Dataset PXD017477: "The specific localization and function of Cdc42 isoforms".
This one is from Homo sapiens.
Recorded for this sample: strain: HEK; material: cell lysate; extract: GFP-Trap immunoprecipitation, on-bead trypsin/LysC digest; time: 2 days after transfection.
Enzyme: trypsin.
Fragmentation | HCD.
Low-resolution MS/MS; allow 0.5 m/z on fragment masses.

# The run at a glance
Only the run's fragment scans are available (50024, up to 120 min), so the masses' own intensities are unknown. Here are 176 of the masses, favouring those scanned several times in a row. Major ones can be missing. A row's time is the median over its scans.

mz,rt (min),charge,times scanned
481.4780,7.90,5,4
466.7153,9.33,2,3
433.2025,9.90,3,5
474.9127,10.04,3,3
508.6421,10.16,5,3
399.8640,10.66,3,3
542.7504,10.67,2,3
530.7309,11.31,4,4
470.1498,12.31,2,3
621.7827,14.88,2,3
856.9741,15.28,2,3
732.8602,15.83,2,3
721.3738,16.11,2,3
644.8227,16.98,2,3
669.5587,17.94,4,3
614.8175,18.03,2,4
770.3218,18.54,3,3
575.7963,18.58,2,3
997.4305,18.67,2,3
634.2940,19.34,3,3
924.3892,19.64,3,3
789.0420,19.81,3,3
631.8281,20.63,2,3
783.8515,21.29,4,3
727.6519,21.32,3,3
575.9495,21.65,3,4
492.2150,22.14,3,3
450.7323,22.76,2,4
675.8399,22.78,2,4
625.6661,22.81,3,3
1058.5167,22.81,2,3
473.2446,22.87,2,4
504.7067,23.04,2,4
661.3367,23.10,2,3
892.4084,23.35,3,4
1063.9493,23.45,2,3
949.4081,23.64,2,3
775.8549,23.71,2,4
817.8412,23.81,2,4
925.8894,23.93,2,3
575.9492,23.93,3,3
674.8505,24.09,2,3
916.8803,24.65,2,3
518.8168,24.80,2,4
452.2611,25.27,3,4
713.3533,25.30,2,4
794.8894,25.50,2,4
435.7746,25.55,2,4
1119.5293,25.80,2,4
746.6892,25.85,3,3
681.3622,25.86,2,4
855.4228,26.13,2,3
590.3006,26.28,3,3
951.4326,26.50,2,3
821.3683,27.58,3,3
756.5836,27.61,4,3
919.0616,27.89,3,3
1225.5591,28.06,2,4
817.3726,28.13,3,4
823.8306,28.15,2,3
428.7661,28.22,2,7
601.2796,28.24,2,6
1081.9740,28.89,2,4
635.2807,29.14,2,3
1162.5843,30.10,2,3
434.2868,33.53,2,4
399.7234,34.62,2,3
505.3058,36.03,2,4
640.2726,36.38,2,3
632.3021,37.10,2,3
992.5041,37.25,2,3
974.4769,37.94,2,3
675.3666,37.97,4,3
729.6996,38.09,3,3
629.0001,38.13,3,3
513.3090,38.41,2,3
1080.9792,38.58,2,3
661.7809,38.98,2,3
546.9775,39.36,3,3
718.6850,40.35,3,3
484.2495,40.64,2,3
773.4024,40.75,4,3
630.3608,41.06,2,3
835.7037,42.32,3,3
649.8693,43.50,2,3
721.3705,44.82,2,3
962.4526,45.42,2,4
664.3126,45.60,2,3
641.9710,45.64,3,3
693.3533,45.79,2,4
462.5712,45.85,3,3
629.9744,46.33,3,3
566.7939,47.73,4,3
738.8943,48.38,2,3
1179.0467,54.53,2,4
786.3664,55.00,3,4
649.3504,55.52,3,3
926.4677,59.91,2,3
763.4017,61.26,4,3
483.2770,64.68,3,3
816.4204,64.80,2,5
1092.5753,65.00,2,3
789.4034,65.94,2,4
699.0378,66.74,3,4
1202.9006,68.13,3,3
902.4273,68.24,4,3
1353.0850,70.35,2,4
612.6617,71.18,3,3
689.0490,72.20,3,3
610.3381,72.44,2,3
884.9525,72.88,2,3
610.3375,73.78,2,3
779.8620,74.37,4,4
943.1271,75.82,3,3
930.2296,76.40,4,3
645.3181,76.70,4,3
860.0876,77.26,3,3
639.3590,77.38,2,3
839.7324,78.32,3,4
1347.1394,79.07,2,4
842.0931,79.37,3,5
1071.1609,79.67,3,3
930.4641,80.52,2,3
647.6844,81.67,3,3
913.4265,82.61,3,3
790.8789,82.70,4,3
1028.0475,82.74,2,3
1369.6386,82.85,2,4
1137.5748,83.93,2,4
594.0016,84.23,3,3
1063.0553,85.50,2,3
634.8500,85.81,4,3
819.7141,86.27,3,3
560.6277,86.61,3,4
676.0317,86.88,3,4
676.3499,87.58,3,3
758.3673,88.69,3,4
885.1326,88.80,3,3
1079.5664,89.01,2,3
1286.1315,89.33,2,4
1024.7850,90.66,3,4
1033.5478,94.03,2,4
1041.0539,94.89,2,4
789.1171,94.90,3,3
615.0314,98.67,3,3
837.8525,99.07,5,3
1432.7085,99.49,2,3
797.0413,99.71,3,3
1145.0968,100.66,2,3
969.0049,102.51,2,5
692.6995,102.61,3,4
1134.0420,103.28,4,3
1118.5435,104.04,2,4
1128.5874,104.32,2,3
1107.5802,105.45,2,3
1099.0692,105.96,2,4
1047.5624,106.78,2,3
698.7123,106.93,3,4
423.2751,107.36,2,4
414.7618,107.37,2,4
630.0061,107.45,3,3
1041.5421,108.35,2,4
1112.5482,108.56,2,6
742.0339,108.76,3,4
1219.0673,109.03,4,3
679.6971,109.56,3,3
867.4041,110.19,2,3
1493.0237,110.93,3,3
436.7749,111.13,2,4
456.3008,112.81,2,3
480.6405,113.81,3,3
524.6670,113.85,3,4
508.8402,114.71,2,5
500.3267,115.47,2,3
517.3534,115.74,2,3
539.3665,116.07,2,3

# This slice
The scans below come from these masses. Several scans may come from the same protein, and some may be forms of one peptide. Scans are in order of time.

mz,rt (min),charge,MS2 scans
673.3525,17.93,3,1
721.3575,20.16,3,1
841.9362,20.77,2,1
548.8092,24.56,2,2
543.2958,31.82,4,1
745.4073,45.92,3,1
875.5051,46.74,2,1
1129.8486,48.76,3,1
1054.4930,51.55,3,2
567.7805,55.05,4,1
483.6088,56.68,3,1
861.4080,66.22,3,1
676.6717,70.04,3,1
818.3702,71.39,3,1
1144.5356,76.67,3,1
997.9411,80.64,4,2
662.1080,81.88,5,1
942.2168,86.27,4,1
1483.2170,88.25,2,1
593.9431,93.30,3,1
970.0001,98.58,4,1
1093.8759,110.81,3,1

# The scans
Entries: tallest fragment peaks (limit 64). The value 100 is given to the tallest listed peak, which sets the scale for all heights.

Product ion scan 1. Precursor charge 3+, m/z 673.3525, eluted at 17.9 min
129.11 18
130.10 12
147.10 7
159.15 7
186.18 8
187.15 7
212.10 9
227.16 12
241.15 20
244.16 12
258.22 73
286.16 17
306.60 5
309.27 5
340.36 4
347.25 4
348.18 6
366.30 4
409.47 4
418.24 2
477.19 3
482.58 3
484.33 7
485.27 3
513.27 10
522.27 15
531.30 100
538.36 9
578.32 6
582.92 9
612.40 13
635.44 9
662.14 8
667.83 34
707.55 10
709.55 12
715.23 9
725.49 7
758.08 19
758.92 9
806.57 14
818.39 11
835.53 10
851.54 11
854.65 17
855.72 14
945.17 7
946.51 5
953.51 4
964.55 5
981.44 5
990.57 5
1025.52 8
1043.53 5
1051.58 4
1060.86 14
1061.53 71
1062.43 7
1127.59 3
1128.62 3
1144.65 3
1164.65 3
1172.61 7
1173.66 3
Proposed peptides:
- RAQQQLENGFKQLENSK: secure
Protein: Cdc42-interacting protein 4 (TRIP10, Q15642)
Marked peaks: a1 or y1-H2O = 129.11 | y1 = 147.10 | y3 = 348.18 | y4 = 477.19 | b4 = 484.33 | b4 iso1 = 485.27 | b9++ = 513.27 | y10++ = 582.92 | b5 = 612.40 | b12++ = 715.23 | b6 = 725.49 | b7 = 854.65 | b9 = 1025.52 | y10 = 1164.65 | b10 = 1172.61 | b10 iso1 = 1173.66

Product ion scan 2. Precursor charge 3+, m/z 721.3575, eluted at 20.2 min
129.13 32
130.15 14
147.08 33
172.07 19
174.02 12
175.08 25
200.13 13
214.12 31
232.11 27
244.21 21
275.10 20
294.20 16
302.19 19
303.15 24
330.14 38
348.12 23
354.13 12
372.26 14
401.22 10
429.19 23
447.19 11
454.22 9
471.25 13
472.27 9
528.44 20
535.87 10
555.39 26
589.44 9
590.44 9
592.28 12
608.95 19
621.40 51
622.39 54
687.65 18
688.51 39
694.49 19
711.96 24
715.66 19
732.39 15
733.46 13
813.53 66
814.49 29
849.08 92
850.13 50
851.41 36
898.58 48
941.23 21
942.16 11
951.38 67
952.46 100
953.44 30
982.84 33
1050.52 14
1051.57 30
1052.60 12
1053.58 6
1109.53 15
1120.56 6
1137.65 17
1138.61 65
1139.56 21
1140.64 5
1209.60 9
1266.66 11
Proposed peptides:
- EEDSCFSFPKPPVDPAKIR: outside chance
Protein: Armadillo repeat-containing protein 2 (ARMC2, Q8NEN0), if the peptide is right
Marked peaks: y1 = 175.08 | y4++ = 244.21 | parent-H2O+++ = 715.66 | b13++ = 732.39 | y15++ = 851.41 | y17++ = 952.46 | y10 = 1120.56

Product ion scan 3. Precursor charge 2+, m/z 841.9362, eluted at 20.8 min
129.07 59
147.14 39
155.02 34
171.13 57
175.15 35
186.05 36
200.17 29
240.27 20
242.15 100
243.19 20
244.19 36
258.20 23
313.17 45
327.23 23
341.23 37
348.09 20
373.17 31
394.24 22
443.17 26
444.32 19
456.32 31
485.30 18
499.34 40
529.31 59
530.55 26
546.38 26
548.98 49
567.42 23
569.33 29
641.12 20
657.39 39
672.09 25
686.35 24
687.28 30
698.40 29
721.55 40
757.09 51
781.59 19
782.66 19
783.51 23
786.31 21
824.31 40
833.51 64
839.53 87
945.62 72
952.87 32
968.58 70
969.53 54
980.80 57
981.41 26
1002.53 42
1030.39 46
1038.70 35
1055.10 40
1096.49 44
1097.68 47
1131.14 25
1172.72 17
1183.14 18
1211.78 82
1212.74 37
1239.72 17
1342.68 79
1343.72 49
Proposed peptides:
- GIAVMDKEGNVLGHSR: secure
Protein: Sideroflexin-4 (SFXN4, Q6P4A7)
Marked peaks: b2 = 171.13 | y1 = 175.15 | b3 = 242.15 | b4 = 341.23 | y4 = 456.32 | y10++ = 548.98 | y5 or b6-H2O = 569.33 | y12++ = 672.09 | a7 = 687.28 | b7-NH3 = 698.40 | y13++ = 721.55 | y14++ = 757.09 | y7 = 782.66 | y8 = 839.53 | y9 = 968.58 | y9 iso1 = 969.53 | y10 = 1096.49 | y11 = 1211.78 | y11 iso1 = 1212.74 | y12 = 1342.68 | y12 iso1 = 1343.72

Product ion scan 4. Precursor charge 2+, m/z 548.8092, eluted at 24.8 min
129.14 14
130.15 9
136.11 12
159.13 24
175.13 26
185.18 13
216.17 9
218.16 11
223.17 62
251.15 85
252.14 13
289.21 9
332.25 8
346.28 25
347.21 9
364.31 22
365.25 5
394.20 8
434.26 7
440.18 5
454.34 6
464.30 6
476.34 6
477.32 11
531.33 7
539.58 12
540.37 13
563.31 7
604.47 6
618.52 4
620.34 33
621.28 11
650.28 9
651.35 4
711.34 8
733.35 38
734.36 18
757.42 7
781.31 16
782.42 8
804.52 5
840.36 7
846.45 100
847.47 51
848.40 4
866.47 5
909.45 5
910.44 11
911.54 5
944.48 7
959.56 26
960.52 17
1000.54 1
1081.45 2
Proposed peptides:
- HLLIGVSSDR: secure
Protein: ATP synthase F(1) complex subunit gamma, mitochondrial (ATP5F1C, P36542)
Marked peaks: y1 = 175.13 | a2 = 223.17 | b2 = 251.15 | b3-H2O = 346.28 | b3 = 364.31 | b3 iso1 = 365.25 | y4 = 464.30 | b4 = 477.32 | y5 = 563.31 | y6 = 620.34 | y6 iso1 = 621.28 | y7 = 733.35 | y7 iso1 = 734.36 | y8 = 846.45 | y8 iso1 = 847.47 | y9 = 959.56 | y9 iso1 = 960.52

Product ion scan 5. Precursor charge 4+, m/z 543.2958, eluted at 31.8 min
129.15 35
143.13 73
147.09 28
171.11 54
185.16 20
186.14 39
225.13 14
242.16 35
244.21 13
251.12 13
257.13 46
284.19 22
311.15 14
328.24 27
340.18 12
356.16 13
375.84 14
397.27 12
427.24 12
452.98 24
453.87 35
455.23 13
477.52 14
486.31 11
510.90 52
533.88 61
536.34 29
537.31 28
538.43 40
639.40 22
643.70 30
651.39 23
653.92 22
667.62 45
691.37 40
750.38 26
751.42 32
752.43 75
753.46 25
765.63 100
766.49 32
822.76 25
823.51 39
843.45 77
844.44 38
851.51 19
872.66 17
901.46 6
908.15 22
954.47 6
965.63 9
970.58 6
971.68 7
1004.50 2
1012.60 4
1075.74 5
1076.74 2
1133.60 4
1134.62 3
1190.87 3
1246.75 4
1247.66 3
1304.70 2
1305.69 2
Proposed peptides:
- VAANAVDPKNDSHVLIELHK: secure
Protein: Cdc42-interacting protein 4 (TRIP10, Q15642)
Marked peaks: y1-H2O = 129.15 | a2 = 143.13 | y1 = 147.09 | b2 = 171.11 | b3 = 242.16 | y2 = 284.19 | a4 = 328.24 | b4 = 356.16 | y3 = 397.27 | b5 = 427.24 | y13+++ = 510.90 | y9++ = 538.43 | y5 = 639.40 | y17+++ or y11-H2O++ = 643.70 | b13-H2O++ = 651.39 | y18+++ = 667.62 | y19+++ = 691.37 | y6 = 752.43 | y6 iso1 = 753.46 | y13++ = 765.63 | y14++ or b16++ = 822.76 | y7 = 851.51 | y15++ = 872.66 | y16++ = 908.15 | y8-H2O = 970.58 | y8-NH3 = 971.68 | b19++ = 1012.60 | y9 = 1075.74 | y9 iso1 = 1076.74 | y10 = 1190.87 | y11 = 1304.70 | y11 iso1 = 1305.69

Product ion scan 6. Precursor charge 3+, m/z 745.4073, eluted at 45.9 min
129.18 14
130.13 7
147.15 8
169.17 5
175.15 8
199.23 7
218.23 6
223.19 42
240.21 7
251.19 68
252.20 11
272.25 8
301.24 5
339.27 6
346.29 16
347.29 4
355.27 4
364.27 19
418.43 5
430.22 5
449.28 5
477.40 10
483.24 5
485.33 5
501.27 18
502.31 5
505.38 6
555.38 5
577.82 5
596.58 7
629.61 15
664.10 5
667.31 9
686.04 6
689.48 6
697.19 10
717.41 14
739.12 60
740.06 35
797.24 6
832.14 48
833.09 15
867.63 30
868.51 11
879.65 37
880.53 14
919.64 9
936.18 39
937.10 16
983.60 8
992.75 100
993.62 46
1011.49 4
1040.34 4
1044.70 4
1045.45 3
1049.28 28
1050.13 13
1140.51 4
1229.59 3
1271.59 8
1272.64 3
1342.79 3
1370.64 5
Against scan 4, this peptide measures about 1137.60 Da heavier. The peaks in common include that scan's b2, b3 and b4.
Proposed peptides:
- HLLIGVSSDRGLCGAIHSSIAK: probable
Protein: ATP synthase F(1) complex subunit gamma, mitochondrial (ATP5F1C, P36542)
Marked peaks: y1-H2O = 129.18 | y1 = 147.15 | y2 = 218.23 | a2 = 223.19 | b2 = 251.19 | b3-H2O = 346.29 | b3 = 364.27 | y4 = 418.43 | b4 = 477.40 | y5 = 505.38 | b13-H2O++ or b20-H2O+++ = 667.31 | b16++ = 797.24 | y18++ = 879.65 | y19++ = 936.18 | y20-H2O++ = 983.60 | y20++ = 992.75 | b21++ = 1044.70 | y21++ = 1049.28

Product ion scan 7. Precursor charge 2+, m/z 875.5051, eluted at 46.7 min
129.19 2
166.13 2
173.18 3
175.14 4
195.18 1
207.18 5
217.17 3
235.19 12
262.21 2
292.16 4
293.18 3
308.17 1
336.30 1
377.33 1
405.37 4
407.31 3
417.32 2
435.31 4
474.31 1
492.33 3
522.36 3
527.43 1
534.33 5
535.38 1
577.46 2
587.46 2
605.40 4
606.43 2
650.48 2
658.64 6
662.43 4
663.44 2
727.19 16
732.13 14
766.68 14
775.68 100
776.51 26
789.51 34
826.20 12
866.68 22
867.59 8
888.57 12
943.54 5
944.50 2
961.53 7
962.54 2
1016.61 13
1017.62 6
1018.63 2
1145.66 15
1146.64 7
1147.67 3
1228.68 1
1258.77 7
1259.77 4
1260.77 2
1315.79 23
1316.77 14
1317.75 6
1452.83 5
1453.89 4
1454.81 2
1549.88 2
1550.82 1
Proposed peptides:
- VTPHGLEKVPGIFISR: secure
Protein: Partitioning defective 6 homolog beta (PARD6B, Q9BYG5) (or a close relative)
Marked peaks: a2 = 173.18 | y1 = 175.14 | y2 = 262.21 | a4 = 407.31 | b4 = 435.31 | b5 = 492.33 | y4 = 522.36 | b6 = 605.40 | b6 iso1 = 606.43 | y12++ = 658.64 | y13++ = 727.19 | y14-H2O++ = 766.68 | y14++ = 775.68 | y7 = 789.51 | y15++ = 826.20 | parent-H2O++ = 866.68 | y8 = 888.57 | b9-H2O = 943.54 | b9 = 961.53 | b9 iso1 = 962.54 | y9 = 1016.61 | y9 iso1 = 1017.62 | y10 = 1145.66 | y10 iso1 = 1146.64 | b12 = 1228.68 | y11 = 1258.77 | y11 iso1 = 1259.77 | y12 = 1315.79 | y12 iso1 = 1316.77 | y13 = 1452.83 | y13 iso1 = 1453.89 | y14 = 1549.88 | y14 iso1 = 1550.82

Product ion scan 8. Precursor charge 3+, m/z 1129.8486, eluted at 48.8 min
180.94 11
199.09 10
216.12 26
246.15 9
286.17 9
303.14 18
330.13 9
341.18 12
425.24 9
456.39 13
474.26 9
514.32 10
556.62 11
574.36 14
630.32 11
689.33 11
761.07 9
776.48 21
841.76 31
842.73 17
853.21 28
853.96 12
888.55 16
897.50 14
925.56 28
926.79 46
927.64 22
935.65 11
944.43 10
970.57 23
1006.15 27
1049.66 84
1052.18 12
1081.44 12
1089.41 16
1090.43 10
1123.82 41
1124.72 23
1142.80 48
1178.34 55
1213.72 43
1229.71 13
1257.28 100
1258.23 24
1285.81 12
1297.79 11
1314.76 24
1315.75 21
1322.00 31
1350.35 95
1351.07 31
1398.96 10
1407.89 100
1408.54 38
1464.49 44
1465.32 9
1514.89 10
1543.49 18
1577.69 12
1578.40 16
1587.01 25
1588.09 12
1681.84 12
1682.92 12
Proposed peptides:
- SQSGTLDGESAAWSASGEDSRGQPEGPLPSSSPR: secure
Protein: Tuberin (TSC2, P49815)
Marked peaks: b2-NH3 = 199.09 | b2 = 216.12 | b3-NH3 = 286.17 | b3 = 303.14 | y3-H2O = 341.18 | b6 = 574.36 | y6 = 630.32 | b7 = 689.33 | y15++ = 776.48 | y9 = 897.50 | y18++ = 926.79 | b10-H2O = 944.43 | y19++ = 970.57 | y20++ = 1006.15 | y21++ = 1049.66 | y22++ = 1142.80 | y23++ = 1178.34 | y24++ = 1213.72 | y25++ = 1257.28 | y26++ = 1322.00 | y27++ = 1350.35 | y28++ = 1407.89 | y29++ = 1464.49 | y30++ = 1514.89 | y31++ = 1543.49 | y32++ = 1587.01

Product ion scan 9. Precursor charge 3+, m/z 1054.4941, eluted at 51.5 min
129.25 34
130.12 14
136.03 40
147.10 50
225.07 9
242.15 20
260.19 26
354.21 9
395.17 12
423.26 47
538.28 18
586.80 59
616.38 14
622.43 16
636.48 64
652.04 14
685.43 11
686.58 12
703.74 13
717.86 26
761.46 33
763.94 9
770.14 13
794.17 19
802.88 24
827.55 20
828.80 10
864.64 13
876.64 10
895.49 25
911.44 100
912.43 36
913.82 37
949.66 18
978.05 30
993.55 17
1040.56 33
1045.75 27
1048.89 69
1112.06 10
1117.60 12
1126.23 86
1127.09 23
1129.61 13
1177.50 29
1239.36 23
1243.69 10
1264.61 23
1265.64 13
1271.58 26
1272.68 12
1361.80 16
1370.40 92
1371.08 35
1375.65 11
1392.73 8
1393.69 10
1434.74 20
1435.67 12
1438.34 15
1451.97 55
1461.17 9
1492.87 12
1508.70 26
Proposed peptides:
- IQSHSRGEYNVYSTFQSHEPEFDYLK: secure
Protein: Serine/threonine-protein phosphatase 2A 55 kDa regulatory subunit B alpha isoform (PPP2R2A, P63151)
Marked peaks: imm. Y = 136.03 | y1 = 147.10 | b2-NH3 = 225.07 | b2 = 242.15 | y2 = 260.19 | y3 = 423.26 | y4 = 538.28 | b10++ = 586.80 | b11++ = 636.48 | y5 = 685.43 | b12++ = 717.86 | b13++ = 761.46 | b14-H2O++ = 802.88 | y14++ = 864.64 | b15-H2O++ = 876.64 | b8 = 895.49 | y7 = 911.44 | y7 iso1 = 912.43 | b23+++ = 913.82 | b16++ = 949.66 | y8 = 1040.56 | b19++ = 1126.23 | y9 = 1177.50 | b21++ = 1239.36 | y10 = 1264.61 | y10 iso1 = 1265.64 | b11 = 1271.58 | b11 iso1 = 1272.68 | b23++ = 1370.40 | y11-NH3 = 1375.65 | y11 = 1392.73 | b12 = 1434.74 | b12 iso1 = 1435.67 | b24++ = 1451.97

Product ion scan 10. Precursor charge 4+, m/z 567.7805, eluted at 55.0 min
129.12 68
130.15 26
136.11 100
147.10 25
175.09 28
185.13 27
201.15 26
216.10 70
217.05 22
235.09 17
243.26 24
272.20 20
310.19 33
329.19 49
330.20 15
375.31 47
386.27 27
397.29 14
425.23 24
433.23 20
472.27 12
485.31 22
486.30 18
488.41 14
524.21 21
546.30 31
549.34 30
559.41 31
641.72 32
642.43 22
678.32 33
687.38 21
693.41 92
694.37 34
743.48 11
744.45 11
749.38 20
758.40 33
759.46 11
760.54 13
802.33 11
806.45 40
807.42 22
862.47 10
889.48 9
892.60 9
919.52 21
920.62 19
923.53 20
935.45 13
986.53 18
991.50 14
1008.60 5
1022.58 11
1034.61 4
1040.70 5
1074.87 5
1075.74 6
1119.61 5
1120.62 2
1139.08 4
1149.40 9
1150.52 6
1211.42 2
Proposed peptides:
- RASAYEALEKYPMAYVDYK: secure
Protein: Mitochondrial import receptor subunit TOM34 (TOMM34, Q15785)
Marked peaks: a1 or y1-H2O = 129.12 | imm. Y = 136.11 | y1 = 147.10 | y2 = 310.19 | b7++ = 375.31 | b4 = 386.27 | y3 = 425.23 | y4 = 524.21 | b5 = 549.34 | b11++ = 641.72 | b6 = 678.32 | y5 = 687.38 | b7 = 749.38 | y6 = 758.40 | y6 iso1 = 759.46 | y12++ = 760.54 | b8 = 862.47 | y7 = 889.48 | y8 = 986.53 | b9 = 991.50 | b10 = 1119.61 | b10 iso1 = 1120.62

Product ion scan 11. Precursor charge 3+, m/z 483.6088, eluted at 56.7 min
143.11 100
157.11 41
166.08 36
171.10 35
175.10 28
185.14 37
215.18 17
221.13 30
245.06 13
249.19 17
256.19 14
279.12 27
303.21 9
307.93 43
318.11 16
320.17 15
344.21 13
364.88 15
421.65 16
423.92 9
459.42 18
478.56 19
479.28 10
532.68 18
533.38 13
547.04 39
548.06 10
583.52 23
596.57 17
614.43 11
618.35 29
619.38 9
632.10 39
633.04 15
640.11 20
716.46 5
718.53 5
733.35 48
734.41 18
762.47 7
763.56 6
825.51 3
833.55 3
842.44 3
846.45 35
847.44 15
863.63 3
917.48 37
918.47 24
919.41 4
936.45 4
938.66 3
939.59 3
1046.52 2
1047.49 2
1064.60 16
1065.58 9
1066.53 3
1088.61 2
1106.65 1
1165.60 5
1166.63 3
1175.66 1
Proposed peptides:
- AVLTFALDSVERK: secure
Protein: Exosome complex component RRP46 (EXOSC5, Q9NQT4)
Marked peaks: a2 = 143.11 | b2 = 171.10 | a3 = 256.19 | y2 = 303.21 | y7++ = 423.92 | y8++ = 459.42 | y9++ = 532.68 | y10++ = 583.52 | y5 = 618.35 | y5 iso1 = 619.38 | y11++ = 640.11 | b7 = 716.46 | y6 = 733.35 | y6 iso1 = 734.41 | y7 = 846.45 | y7 iso1 = 847.44 | y8 = 917.48 | y9-H2O = 1046.52 | y9-NH3 = 1047.49 | y9 = 1064.60 | y9 iso1 = 1065.58 | y10 = 1165.60 | y10 iso1 = 1166.63

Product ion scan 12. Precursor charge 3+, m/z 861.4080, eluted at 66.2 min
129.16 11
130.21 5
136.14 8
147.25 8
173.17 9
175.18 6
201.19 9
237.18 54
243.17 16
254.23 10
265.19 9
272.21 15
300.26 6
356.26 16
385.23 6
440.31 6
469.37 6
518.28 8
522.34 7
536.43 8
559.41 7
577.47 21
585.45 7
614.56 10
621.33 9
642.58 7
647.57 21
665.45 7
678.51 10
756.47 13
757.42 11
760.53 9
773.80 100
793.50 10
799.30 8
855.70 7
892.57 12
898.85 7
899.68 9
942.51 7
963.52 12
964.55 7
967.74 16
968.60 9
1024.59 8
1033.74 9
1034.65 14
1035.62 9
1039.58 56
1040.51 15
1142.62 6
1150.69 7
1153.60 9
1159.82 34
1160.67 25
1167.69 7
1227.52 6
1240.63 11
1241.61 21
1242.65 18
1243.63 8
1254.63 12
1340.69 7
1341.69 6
Proposed peptides:
- TYPGVMHSSCPQEMAAVKEFLEK: probable
Protein: Acyl-protein thioesterase 2 (LYPLA2, O95372)
Marked peaks: y1-H2O = 129.16 | imm. Y = 136.14 | y1 = 147.25 | a2 = 237.18 | b2 = 265.19 | b5 = 518.28 | y4 = 536.43 | a6 = 621.33 | y5 = 665.45 | y13++ = 760.53 | y21+++ = 773.80 | y6 = 793.50 | y7 = 892.57 | y16++ = 898.85 | b9-H2O = 942.51 | y8 = 963.52 | y8 iso1 = 964.55 | y17++ = 967.74 | y9 = 1034.65 | y9 iso1 = 1035.62 | y21-H2O++ = 1150.69 | y21++ = 1159.82

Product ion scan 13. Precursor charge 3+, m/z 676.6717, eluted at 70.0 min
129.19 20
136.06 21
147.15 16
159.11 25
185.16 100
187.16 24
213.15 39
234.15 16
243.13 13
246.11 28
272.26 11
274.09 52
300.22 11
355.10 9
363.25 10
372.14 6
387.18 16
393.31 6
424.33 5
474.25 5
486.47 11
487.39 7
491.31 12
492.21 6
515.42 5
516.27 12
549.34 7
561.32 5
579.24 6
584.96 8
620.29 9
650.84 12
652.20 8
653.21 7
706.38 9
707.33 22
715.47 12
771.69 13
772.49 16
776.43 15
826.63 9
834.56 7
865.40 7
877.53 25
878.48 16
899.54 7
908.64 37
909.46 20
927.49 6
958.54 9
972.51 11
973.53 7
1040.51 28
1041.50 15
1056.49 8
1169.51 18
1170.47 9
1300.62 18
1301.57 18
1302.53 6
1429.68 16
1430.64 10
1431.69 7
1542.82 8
Proposed peptides:
- IVSWLEMEYGLSEKESK: secure
Protein: Peptidyl-prolyl cis-trans isomerase FKBP5 (FKBP5, Q13451)
Marked peaks: y1-H2O = 129.19 | imm. Y = 136.06 | y1 = 147.15 | imm. W = 159.11 | a2 = 185.16 | b2 = 213.15 | y2 = 234.15 | y4++ = 246.11 | a3 = 272.26 | b3 = 300.22 | y3 = 363.25 | y4-NH3 = 474.25 | y4 = 491.31 | y5 = 620.29 | y11++ = 650.84 | b11-H2O++ = 652.20 | y12-H2O++ = 706.38 | y6 = 707.33 | y12++ = 715.47 | y13++ = 771.69 | y14++ = 865.40 | y8 = 877.53 | y8 iso1 = 878.48 | y15-H2O++ = 899.54 | y15++ = 908.64 | y9 = 1040.51 | y9 iso1 = 1041.50 | y10 = 1169.51 | y10 iso1 = 1170.47 | y11 = 1300.62 | y11 iso1 = 1301.57 | y12 = 1429.68 | y12 iso1 = 1430.64 | y13 = 1542.82

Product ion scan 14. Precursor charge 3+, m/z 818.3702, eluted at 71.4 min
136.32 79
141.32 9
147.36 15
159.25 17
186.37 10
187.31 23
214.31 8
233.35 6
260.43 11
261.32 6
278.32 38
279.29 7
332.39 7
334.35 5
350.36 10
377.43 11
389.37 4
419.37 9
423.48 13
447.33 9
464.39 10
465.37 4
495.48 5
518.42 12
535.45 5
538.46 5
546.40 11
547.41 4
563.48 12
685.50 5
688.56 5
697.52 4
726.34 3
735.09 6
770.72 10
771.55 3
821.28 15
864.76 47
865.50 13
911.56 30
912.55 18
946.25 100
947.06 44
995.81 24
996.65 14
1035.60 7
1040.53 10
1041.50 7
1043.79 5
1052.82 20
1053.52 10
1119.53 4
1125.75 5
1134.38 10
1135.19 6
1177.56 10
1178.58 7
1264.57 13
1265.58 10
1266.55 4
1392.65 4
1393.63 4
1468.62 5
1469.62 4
Compared with scan 9, the neutral mass is about 708.37 Da lighter. Shared peaks include that scan's y1, y2, y3, y4, y5, y7 and y14++. Moved by the same mass: that scan's b8 to 187.31 (b2 here), b11 to 563.48 (b5 here).
Proposed peptides:
- GEYNVYSTFQSHEPEFDYLK: secure
Protein: Serine/threonine-protein phosphatase 2A 55 kDa regulatory subunit B alpha isoform (PPP2R2A, P63151) (or a close relative)
Marked peaks: imm. Y = 136.32 | y1 = 147.36 | a2 = 159.25 | b2 = 187.31 | y2 = 260.43 | b3-H2O = 332.39 | b3 = 350.36 | y3 = 423.48 | b4-NH3 = 447.33 | b4 = 464.39 | b4 iso1 = 465.37 | a5 = 535.45 | y4 = 538.46 | b5-NH3 = 546.40 | b5-NH3 iso1 = 547.41 | b5 = 563.48 | y5 = 685.50 | y12++ = 770.72 | y13++ = 821.28 | y14++ = 864.76 | y7 = 911.56 | y7 iso1 = 912.55 | y15++ = 946.25 | y16++ = 995.81 | y17++ = 1052.82 | y18++ = 1134.38

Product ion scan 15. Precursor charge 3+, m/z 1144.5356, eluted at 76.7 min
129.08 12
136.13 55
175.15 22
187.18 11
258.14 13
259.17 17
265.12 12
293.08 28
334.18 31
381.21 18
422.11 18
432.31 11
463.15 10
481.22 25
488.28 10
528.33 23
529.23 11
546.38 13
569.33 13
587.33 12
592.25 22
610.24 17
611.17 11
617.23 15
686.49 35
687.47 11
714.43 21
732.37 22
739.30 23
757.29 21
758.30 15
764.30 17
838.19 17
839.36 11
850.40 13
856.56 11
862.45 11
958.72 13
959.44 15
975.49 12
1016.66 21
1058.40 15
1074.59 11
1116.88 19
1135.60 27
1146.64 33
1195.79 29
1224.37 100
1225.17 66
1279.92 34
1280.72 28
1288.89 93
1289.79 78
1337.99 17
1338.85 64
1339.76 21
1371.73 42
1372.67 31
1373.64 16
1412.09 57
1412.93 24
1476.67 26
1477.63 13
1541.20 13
Proposed peptides:
- STYEEFVEGTGSLDEDTSLPEGLKDWNKER: secure
Protein: Mitochondrial inner membrane m-AAA protease component AFG3L2 (AFG3L2, Q9Y4W6)
Marked peaks: imm. Y = 136.13 | y1 = 175.15 | b3-H2O = 334.18 | y3 = 432.31 | b4-H2O = 463.15 | b4 = 481.22 | y7++ = 488.28 | y4-H2O = 528.33 | y4 = 546.38 | b5-H2O = 592.25 | b5 = 610.24 | y11++ = 686.49 | y5-H2O = 714.43 | y5 = 732.37 | b6-H2O = 739.30 | b6 = 757.29 | b7 = 856.56 | y16++ = 959.44 | y7 = 975.49 | y17++ = 1016.66 | y19++ = 1116.88 | y21++ = 1195.79 | y22++ = 1224.37 | y23++ = 1288.89 | y24++ = 1337.99 | y11 = 1371.73 | y11 iso1 = 1372.67 | y25++ = 1412.09 | y26++ = 1476.67 | y27++ = 1541.20

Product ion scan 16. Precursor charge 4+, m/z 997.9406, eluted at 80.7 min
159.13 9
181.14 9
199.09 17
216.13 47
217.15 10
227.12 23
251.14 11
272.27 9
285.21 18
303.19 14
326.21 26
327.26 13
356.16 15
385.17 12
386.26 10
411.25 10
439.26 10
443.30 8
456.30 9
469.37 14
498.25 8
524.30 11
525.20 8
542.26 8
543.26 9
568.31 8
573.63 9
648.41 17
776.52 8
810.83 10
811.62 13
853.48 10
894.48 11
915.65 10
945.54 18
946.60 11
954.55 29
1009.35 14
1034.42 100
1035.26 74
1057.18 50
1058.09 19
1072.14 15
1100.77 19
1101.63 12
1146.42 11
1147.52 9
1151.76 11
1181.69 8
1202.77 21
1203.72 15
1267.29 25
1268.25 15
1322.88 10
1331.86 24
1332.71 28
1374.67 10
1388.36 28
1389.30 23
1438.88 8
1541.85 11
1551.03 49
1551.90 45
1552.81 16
Proposed peptides:
- SQSASVESIPEVLEECTSPADHSDSASVHDMDYVNPR: probable
Protein: Golgi-specific brefeldin A-resistance guanine nucleotide exchange factor 1 (GBF1, Q92538)
Marked peaks: b2-NH3 = 199.09 | b2 = 216.13 | y2 = 272.27 | b3-H2O = 285.21 | b3 = 303.19 | b4-H2O = 356.16 | b5-H2O = 443.30 | b6-H2O = 542.26 | b6-NH3 = 543.26 | y5 = 648.41 | b8 = 776.52 | y7 = 894.48 | y16++ = 915.65 | y8 = 1009.35 | y28+++ = 1034.42 | y19++ = 1057.18 | y20++ = 1100.77 | y9 = 1146.42 | y9 iso1 = 1147.52 | y22++ = 1202.77 | y23++ = 1267.29 | y24++ = 1331.86 | y11 = 1332.71 | y25++ = 1388.36 | b14-H2O = 1438.88 | y28-H2O++ = 1541.85 | y28++ = 1551.03

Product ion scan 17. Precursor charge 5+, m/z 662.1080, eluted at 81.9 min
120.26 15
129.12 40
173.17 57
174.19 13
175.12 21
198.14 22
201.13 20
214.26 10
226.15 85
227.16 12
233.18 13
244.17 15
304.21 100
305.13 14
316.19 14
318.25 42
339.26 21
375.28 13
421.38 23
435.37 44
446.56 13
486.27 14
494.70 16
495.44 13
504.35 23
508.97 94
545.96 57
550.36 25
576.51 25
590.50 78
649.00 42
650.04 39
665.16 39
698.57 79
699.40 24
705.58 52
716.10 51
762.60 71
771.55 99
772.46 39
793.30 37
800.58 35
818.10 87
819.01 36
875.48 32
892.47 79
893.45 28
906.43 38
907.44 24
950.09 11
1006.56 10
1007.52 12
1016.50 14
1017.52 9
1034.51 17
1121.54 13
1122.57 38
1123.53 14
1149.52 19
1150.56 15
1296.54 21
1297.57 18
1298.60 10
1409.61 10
Proposed peptides:
- FNRDQAHFYFSQMPQIFDKLQDMDER: secure
Protein: Cdc42-interacting protein 4 (TRIP10, Q15642)
Marked peaks: y1 = 175.12 | b2-H2O = 244.17 | y2 = 304.21 | b7++ = 435.37 | b8++ = 508.97 | y13+++ = 545.96 | y4 = 550.36 | b9++ = 590.50 | y10++ = 649.00 | y5 = 665.16 | y11++ = 705.58 | b12++ = 771.55 | y6 = 793.30 | y13++ = 818.10 | y7 = 906.43 | y7 iso1 = 907.44 | b8 = 1016.50 | b8 iso1 = 1017.52 | y8 = 1034.51 | y9 = 1149.52 | y9 iso1 = 1150.56 | y10 = 1296.54 | y10 iso1 = 1297.57 | y11 = 1409.61

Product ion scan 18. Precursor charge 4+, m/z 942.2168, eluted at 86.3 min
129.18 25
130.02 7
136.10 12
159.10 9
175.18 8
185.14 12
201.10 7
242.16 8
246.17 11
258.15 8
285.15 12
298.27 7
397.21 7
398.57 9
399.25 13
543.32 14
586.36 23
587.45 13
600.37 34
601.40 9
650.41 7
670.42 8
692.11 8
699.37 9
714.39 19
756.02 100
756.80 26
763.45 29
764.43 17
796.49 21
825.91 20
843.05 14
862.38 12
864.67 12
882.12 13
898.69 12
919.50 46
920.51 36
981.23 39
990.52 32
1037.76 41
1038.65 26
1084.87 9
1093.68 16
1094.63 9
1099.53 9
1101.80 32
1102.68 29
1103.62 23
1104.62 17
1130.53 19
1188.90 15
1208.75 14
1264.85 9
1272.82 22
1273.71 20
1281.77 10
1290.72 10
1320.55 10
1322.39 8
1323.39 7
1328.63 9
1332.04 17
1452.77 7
Proposed peptides:
- HFACEQNLLSRPDGSASFLQGDTSVLAGVYGPAEVK selected as M+2: favoured
- HFACEQN[+0.9840]LLSRPDGSASFLQGDTSVLAGVYGPAEVK selected as M+1: outside chance
Protein: Exosome complex component RRP46 (EXOSC5, Q9NQT4)
Marked peaks (best match): y1-H2O = 129.18 | imm. Y = 136.10 | y2 = 246.17 | b2 = 285.15 | y5 = 543.32 | y6 = 600.37 | y6 iso1 = 601.40 | b11++ = 650.41 | b19+++ = 692.11 | y7 = 763.45 | y7 iso1 = 764.43 | b23+++ = 825.91 | y8 = 862.38 | y9 = 919.50 | b18++ = 981.23 | y10 = 990.52 | b19++ = 1037.76 | b20++ = 1101.80 | y11 = 1103.62 | y11 iso1 = 1104.62 | b24++ = 1281.77

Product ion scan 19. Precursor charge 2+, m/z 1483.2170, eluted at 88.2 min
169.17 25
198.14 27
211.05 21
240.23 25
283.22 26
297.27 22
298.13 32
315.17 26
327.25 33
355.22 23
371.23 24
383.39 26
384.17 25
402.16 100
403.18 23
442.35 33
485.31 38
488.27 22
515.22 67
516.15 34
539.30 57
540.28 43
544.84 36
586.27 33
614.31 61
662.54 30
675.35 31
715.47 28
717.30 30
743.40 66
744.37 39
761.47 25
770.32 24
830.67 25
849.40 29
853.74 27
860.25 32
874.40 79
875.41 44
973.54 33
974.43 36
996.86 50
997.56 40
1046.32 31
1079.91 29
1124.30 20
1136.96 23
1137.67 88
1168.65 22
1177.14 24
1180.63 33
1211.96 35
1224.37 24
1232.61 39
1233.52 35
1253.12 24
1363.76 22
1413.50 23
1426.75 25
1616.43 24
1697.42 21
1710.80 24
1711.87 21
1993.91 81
Proposed peptides:
- SGDAAIVEMVPGKPMCVESFSQYPPLGR: probable
Protein: Elongation factor 1-alpha 2 (EEF1A2, Q05639)
Marked peaks: y3-H2O = 327.25 | b5 = 402.16 | b5 iso1 = 403.18 | y4 = 442.35 | b6 = 515.22 | y5 = 539.30 | b7 = 614.31 | a8 = 715.47 | b8 = 743.40 | b8 iso1 = 744.37 | b9 = 874.40 | b9 iso1 = 875.41 | b10 = 973.54 | y18++ = 996.86 | y15 = 1710.80 | y15 iso1 = 1711.87

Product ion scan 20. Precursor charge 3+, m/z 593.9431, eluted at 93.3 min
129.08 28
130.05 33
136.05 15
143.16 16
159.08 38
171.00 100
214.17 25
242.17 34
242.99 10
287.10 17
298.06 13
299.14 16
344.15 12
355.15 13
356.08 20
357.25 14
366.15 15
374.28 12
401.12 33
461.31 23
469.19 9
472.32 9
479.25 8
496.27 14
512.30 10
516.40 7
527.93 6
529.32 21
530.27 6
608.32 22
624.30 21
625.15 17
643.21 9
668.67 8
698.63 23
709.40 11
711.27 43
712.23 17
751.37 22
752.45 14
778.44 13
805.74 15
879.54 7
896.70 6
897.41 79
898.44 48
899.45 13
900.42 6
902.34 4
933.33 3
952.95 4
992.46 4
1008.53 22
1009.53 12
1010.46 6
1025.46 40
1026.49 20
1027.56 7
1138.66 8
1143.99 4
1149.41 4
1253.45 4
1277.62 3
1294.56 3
Proposed peptides:
- [+42.0106]-AGAGGGNDIQWCFSQVK: probable
Protein: Serine/threonine-protein phosphatase 2A 55 kDa regulatory subunit B alpha isoform (PPP2R2A, P63151)
Marked peaks: y1-H2O = 129.08 | y1-NH3 = 130.05 | a2 = 143.16 | imm. W = 159.08 | b2 = 171.00 | a3 = 214.17 | b3 = 242.17 | b4 = 299.14 | b5 = 356.08 | y3 = 374.28 | y4 = 461.31 | y5 = 608.32 | b8-H2O = 624.30 | y6 = 711.27 | y6 iso1 = 712.23 | y15++ = 805.74 | y7-H2O = 879.54 | y7 = 897.41 | y7 iso1 = 898.44 | y8 = 1025.46 | y8 iso1 = 1026.49 | y9 = 1138.66 | y10 = 1253.45

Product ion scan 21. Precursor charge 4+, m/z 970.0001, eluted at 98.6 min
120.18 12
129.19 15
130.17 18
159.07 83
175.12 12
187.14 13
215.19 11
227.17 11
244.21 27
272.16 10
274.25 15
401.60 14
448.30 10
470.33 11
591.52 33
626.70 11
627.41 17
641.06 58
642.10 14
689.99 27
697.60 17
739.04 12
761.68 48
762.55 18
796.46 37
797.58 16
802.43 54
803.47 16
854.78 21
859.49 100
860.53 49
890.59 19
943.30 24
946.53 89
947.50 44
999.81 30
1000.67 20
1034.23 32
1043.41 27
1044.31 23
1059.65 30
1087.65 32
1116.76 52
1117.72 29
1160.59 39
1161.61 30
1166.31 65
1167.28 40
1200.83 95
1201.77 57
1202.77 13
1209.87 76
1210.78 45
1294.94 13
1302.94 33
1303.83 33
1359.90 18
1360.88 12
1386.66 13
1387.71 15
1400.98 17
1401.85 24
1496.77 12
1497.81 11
Proposed peptides:
- ISLQREETPSNRGESTVLSFVSWLTLSGPEQSSVR: probable
Protein: Golgi-specific brefeldin A-resistance guanine nucleotide exchange factor 1 (GBF1, Q92538)
Marked peaks: imm. F = 120.18 | imm. W = 159.07 | y1 = 175.12 | y2 = 274.25 | y4 = 448.30 | y7 = 802.43 | y7 iso1 = 803.47 | y8 = 859.49 | y8 iso1 = 860.53 | b17++ = 943.30 | y9 = 946.53 | y9 iso1 = 947.50 | b18++ = 999.81 | b19-H2O++ = 1034.23 | b19++ = 1043.41 | y10 = 1059.65 | b20++ = 1116.76 | y11 = 1160.59 | y11 iso1 = 1161.61 | b21++ = 1166.31 | b22-H2O++ = 1200.83 | b22++ = 1209.87 | b23++ = 1302.94 | b25-H2O++ = 1400.98

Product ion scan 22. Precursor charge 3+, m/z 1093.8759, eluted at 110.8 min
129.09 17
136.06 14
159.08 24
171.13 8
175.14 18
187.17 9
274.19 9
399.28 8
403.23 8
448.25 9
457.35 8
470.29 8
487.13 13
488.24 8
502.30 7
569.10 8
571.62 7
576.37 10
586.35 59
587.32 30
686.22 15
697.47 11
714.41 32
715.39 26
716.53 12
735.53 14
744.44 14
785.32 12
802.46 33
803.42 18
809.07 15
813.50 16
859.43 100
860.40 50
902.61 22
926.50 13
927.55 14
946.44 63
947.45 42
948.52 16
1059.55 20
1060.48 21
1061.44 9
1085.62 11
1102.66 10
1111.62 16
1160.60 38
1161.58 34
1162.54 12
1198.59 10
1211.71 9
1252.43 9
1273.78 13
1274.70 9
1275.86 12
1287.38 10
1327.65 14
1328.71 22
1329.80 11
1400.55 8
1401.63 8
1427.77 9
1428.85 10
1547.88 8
Against scan 21, this peptide measures about 597.37 Da lighter. The peaks in common include scan 21's y1, y2, y4, y7, y8, y9, y10 and y11. Shifted by that mass, divided by the ion's charge: that scan's b19++ to 744.44 (b14++ here).
Proposed peptides:
- EETPSNRGESTVLSFVSWLTLSGPEQSSVR: probable
Protein: Golgi-specific brefeldin A-resistance guanine nucleotide exchange factor 1 (GBF1, Q92538)
Marked peaks: imm. W = 159.08 | y1 = 175.14 | y2 = 274.19 | y4 = 448.25 | b4 = 457.35 | y5 = 576.37 | b14++ = 744.44 | y7-NH3 = 785.32 | y7 = 802.46 | y7 iso1 = 803.42 | b15-H2O++ = 809.07 | y8 = 859.43 | y8 iso1 = 860.40 | y9 = 946.44 | y9 iso1 = 947.45 | y10 = 1059.55 | b19++ = 1060.48 | y11 = 1160.60 | y11 iso1 = 1161.58 | y12 = 1273.78 | y12 iso1 = 1274.70 | b13 = 1400.55 | b13 iso1 = 1401.63

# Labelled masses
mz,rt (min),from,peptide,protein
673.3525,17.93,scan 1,RAQQQLENGFKQLENSK,TRIP10
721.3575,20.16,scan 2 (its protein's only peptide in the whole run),EEDSCFSFPKPPVDPAKIR (only a guess),"ARMC2, if the peptide is right (rests on one peptide)"
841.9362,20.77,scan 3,GIAVMDKEGNVLGHSR,SFXN4
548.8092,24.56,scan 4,HLLIGVSSDR,ATP5F1C
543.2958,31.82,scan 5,VAANAVDPKNDSHVLIELHK,TRIP10
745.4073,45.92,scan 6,HLLIGVSSDRGLCGAIHSSIAK,ATP5F1C
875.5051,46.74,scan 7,VTPHGLEKVPGIFISR,PARD6B (or a close relative)
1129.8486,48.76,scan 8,SQSGTLDGESAAWSASGEDSRGQPEGPLPSSSPR,TSC2
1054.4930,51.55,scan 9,IQSHSRGEYNVYSTFQSHEPEFDYLK,PPP2R2A
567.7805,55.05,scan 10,RASAYEALEKYPMAYVDYK,TOMM34
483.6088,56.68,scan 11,AVLTFALDSVERK,EXOSC5
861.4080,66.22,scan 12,TYPGVMHSSCPQEMAAVKEFLEK,LYPLA2
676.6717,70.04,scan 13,IVSWLEMEYGLSEKESK,FKBP5
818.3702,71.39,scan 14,GEYNVYSTFQSHEPEFDYLK,PPP2R2A (or a close relative)
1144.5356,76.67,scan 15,STYEEFVEGTGSLDEDTSLPEGLKDWNKER,AFG3L2
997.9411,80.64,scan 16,SQSASVESIPEVLEECTSPADHSDSASVHDMDYVNPR,GBF1
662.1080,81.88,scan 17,FNRDQAHFYFSQMPQIFDKLQDMDER,TRIP10
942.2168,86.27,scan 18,HFACEQNLLSRPDGSASFLQGDTSVLAGVYGPAEVK selected as M+2 (uncertain),EXOSC5
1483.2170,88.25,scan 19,SGDAAIVEMVPGKPMCVESFSQYPPLGR,EEF1A2
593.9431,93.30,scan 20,[+42.0106]-AGAGGGNDIQWCFSQVK,PPP2R2A
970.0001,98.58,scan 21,ISLQREETPSNRGESTVLSFVSWLTLSGPEQSSVR,GBF1
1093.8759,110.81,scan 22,EETPSNRGESTVLSFVSWLTLSGPEQSSVR,GBF1

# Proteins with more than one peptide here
- Scans 1, 5 and 17: 3 peptides of Cdc42-interacting protein 4 (TRIP10, Q15642). These scans cover residues 122-138, 197-222 and 254-273 of its 601 residues.
- Scans 4 and 6: 2 peptides of ATP synthase F(1) complex subunit gamma, mitochondrial (ATP5F1C, P36542). These scans cover residues 91-112 of its 298 residues.
- Scans 9, 14 and 20: 3 peptides of Serine/threonine-protein phosphatase 2A 55 kDa regulatory subunit B alpha isoform (PPP2R2A, P63151). These scans cover residues 2-18 and 63-88 of its 447 residues. 1 of the peptides could also come from a close relative.
- Scans 11 and 18: 2 peptides of Exosome complex component RRP46 (EXOSC5, Q9NQT4). These scans cover residues 30-65 and 179-191 of its 235 residues.
- Scans 16, 21 and 22: 3 peptides of Golgi-specific brefeldin A-resistance guanine nucleotide exchange factor 1 (GBF1, Q92538). These scans cover residues 346-382 and 1061-1095 of its 1860 residues.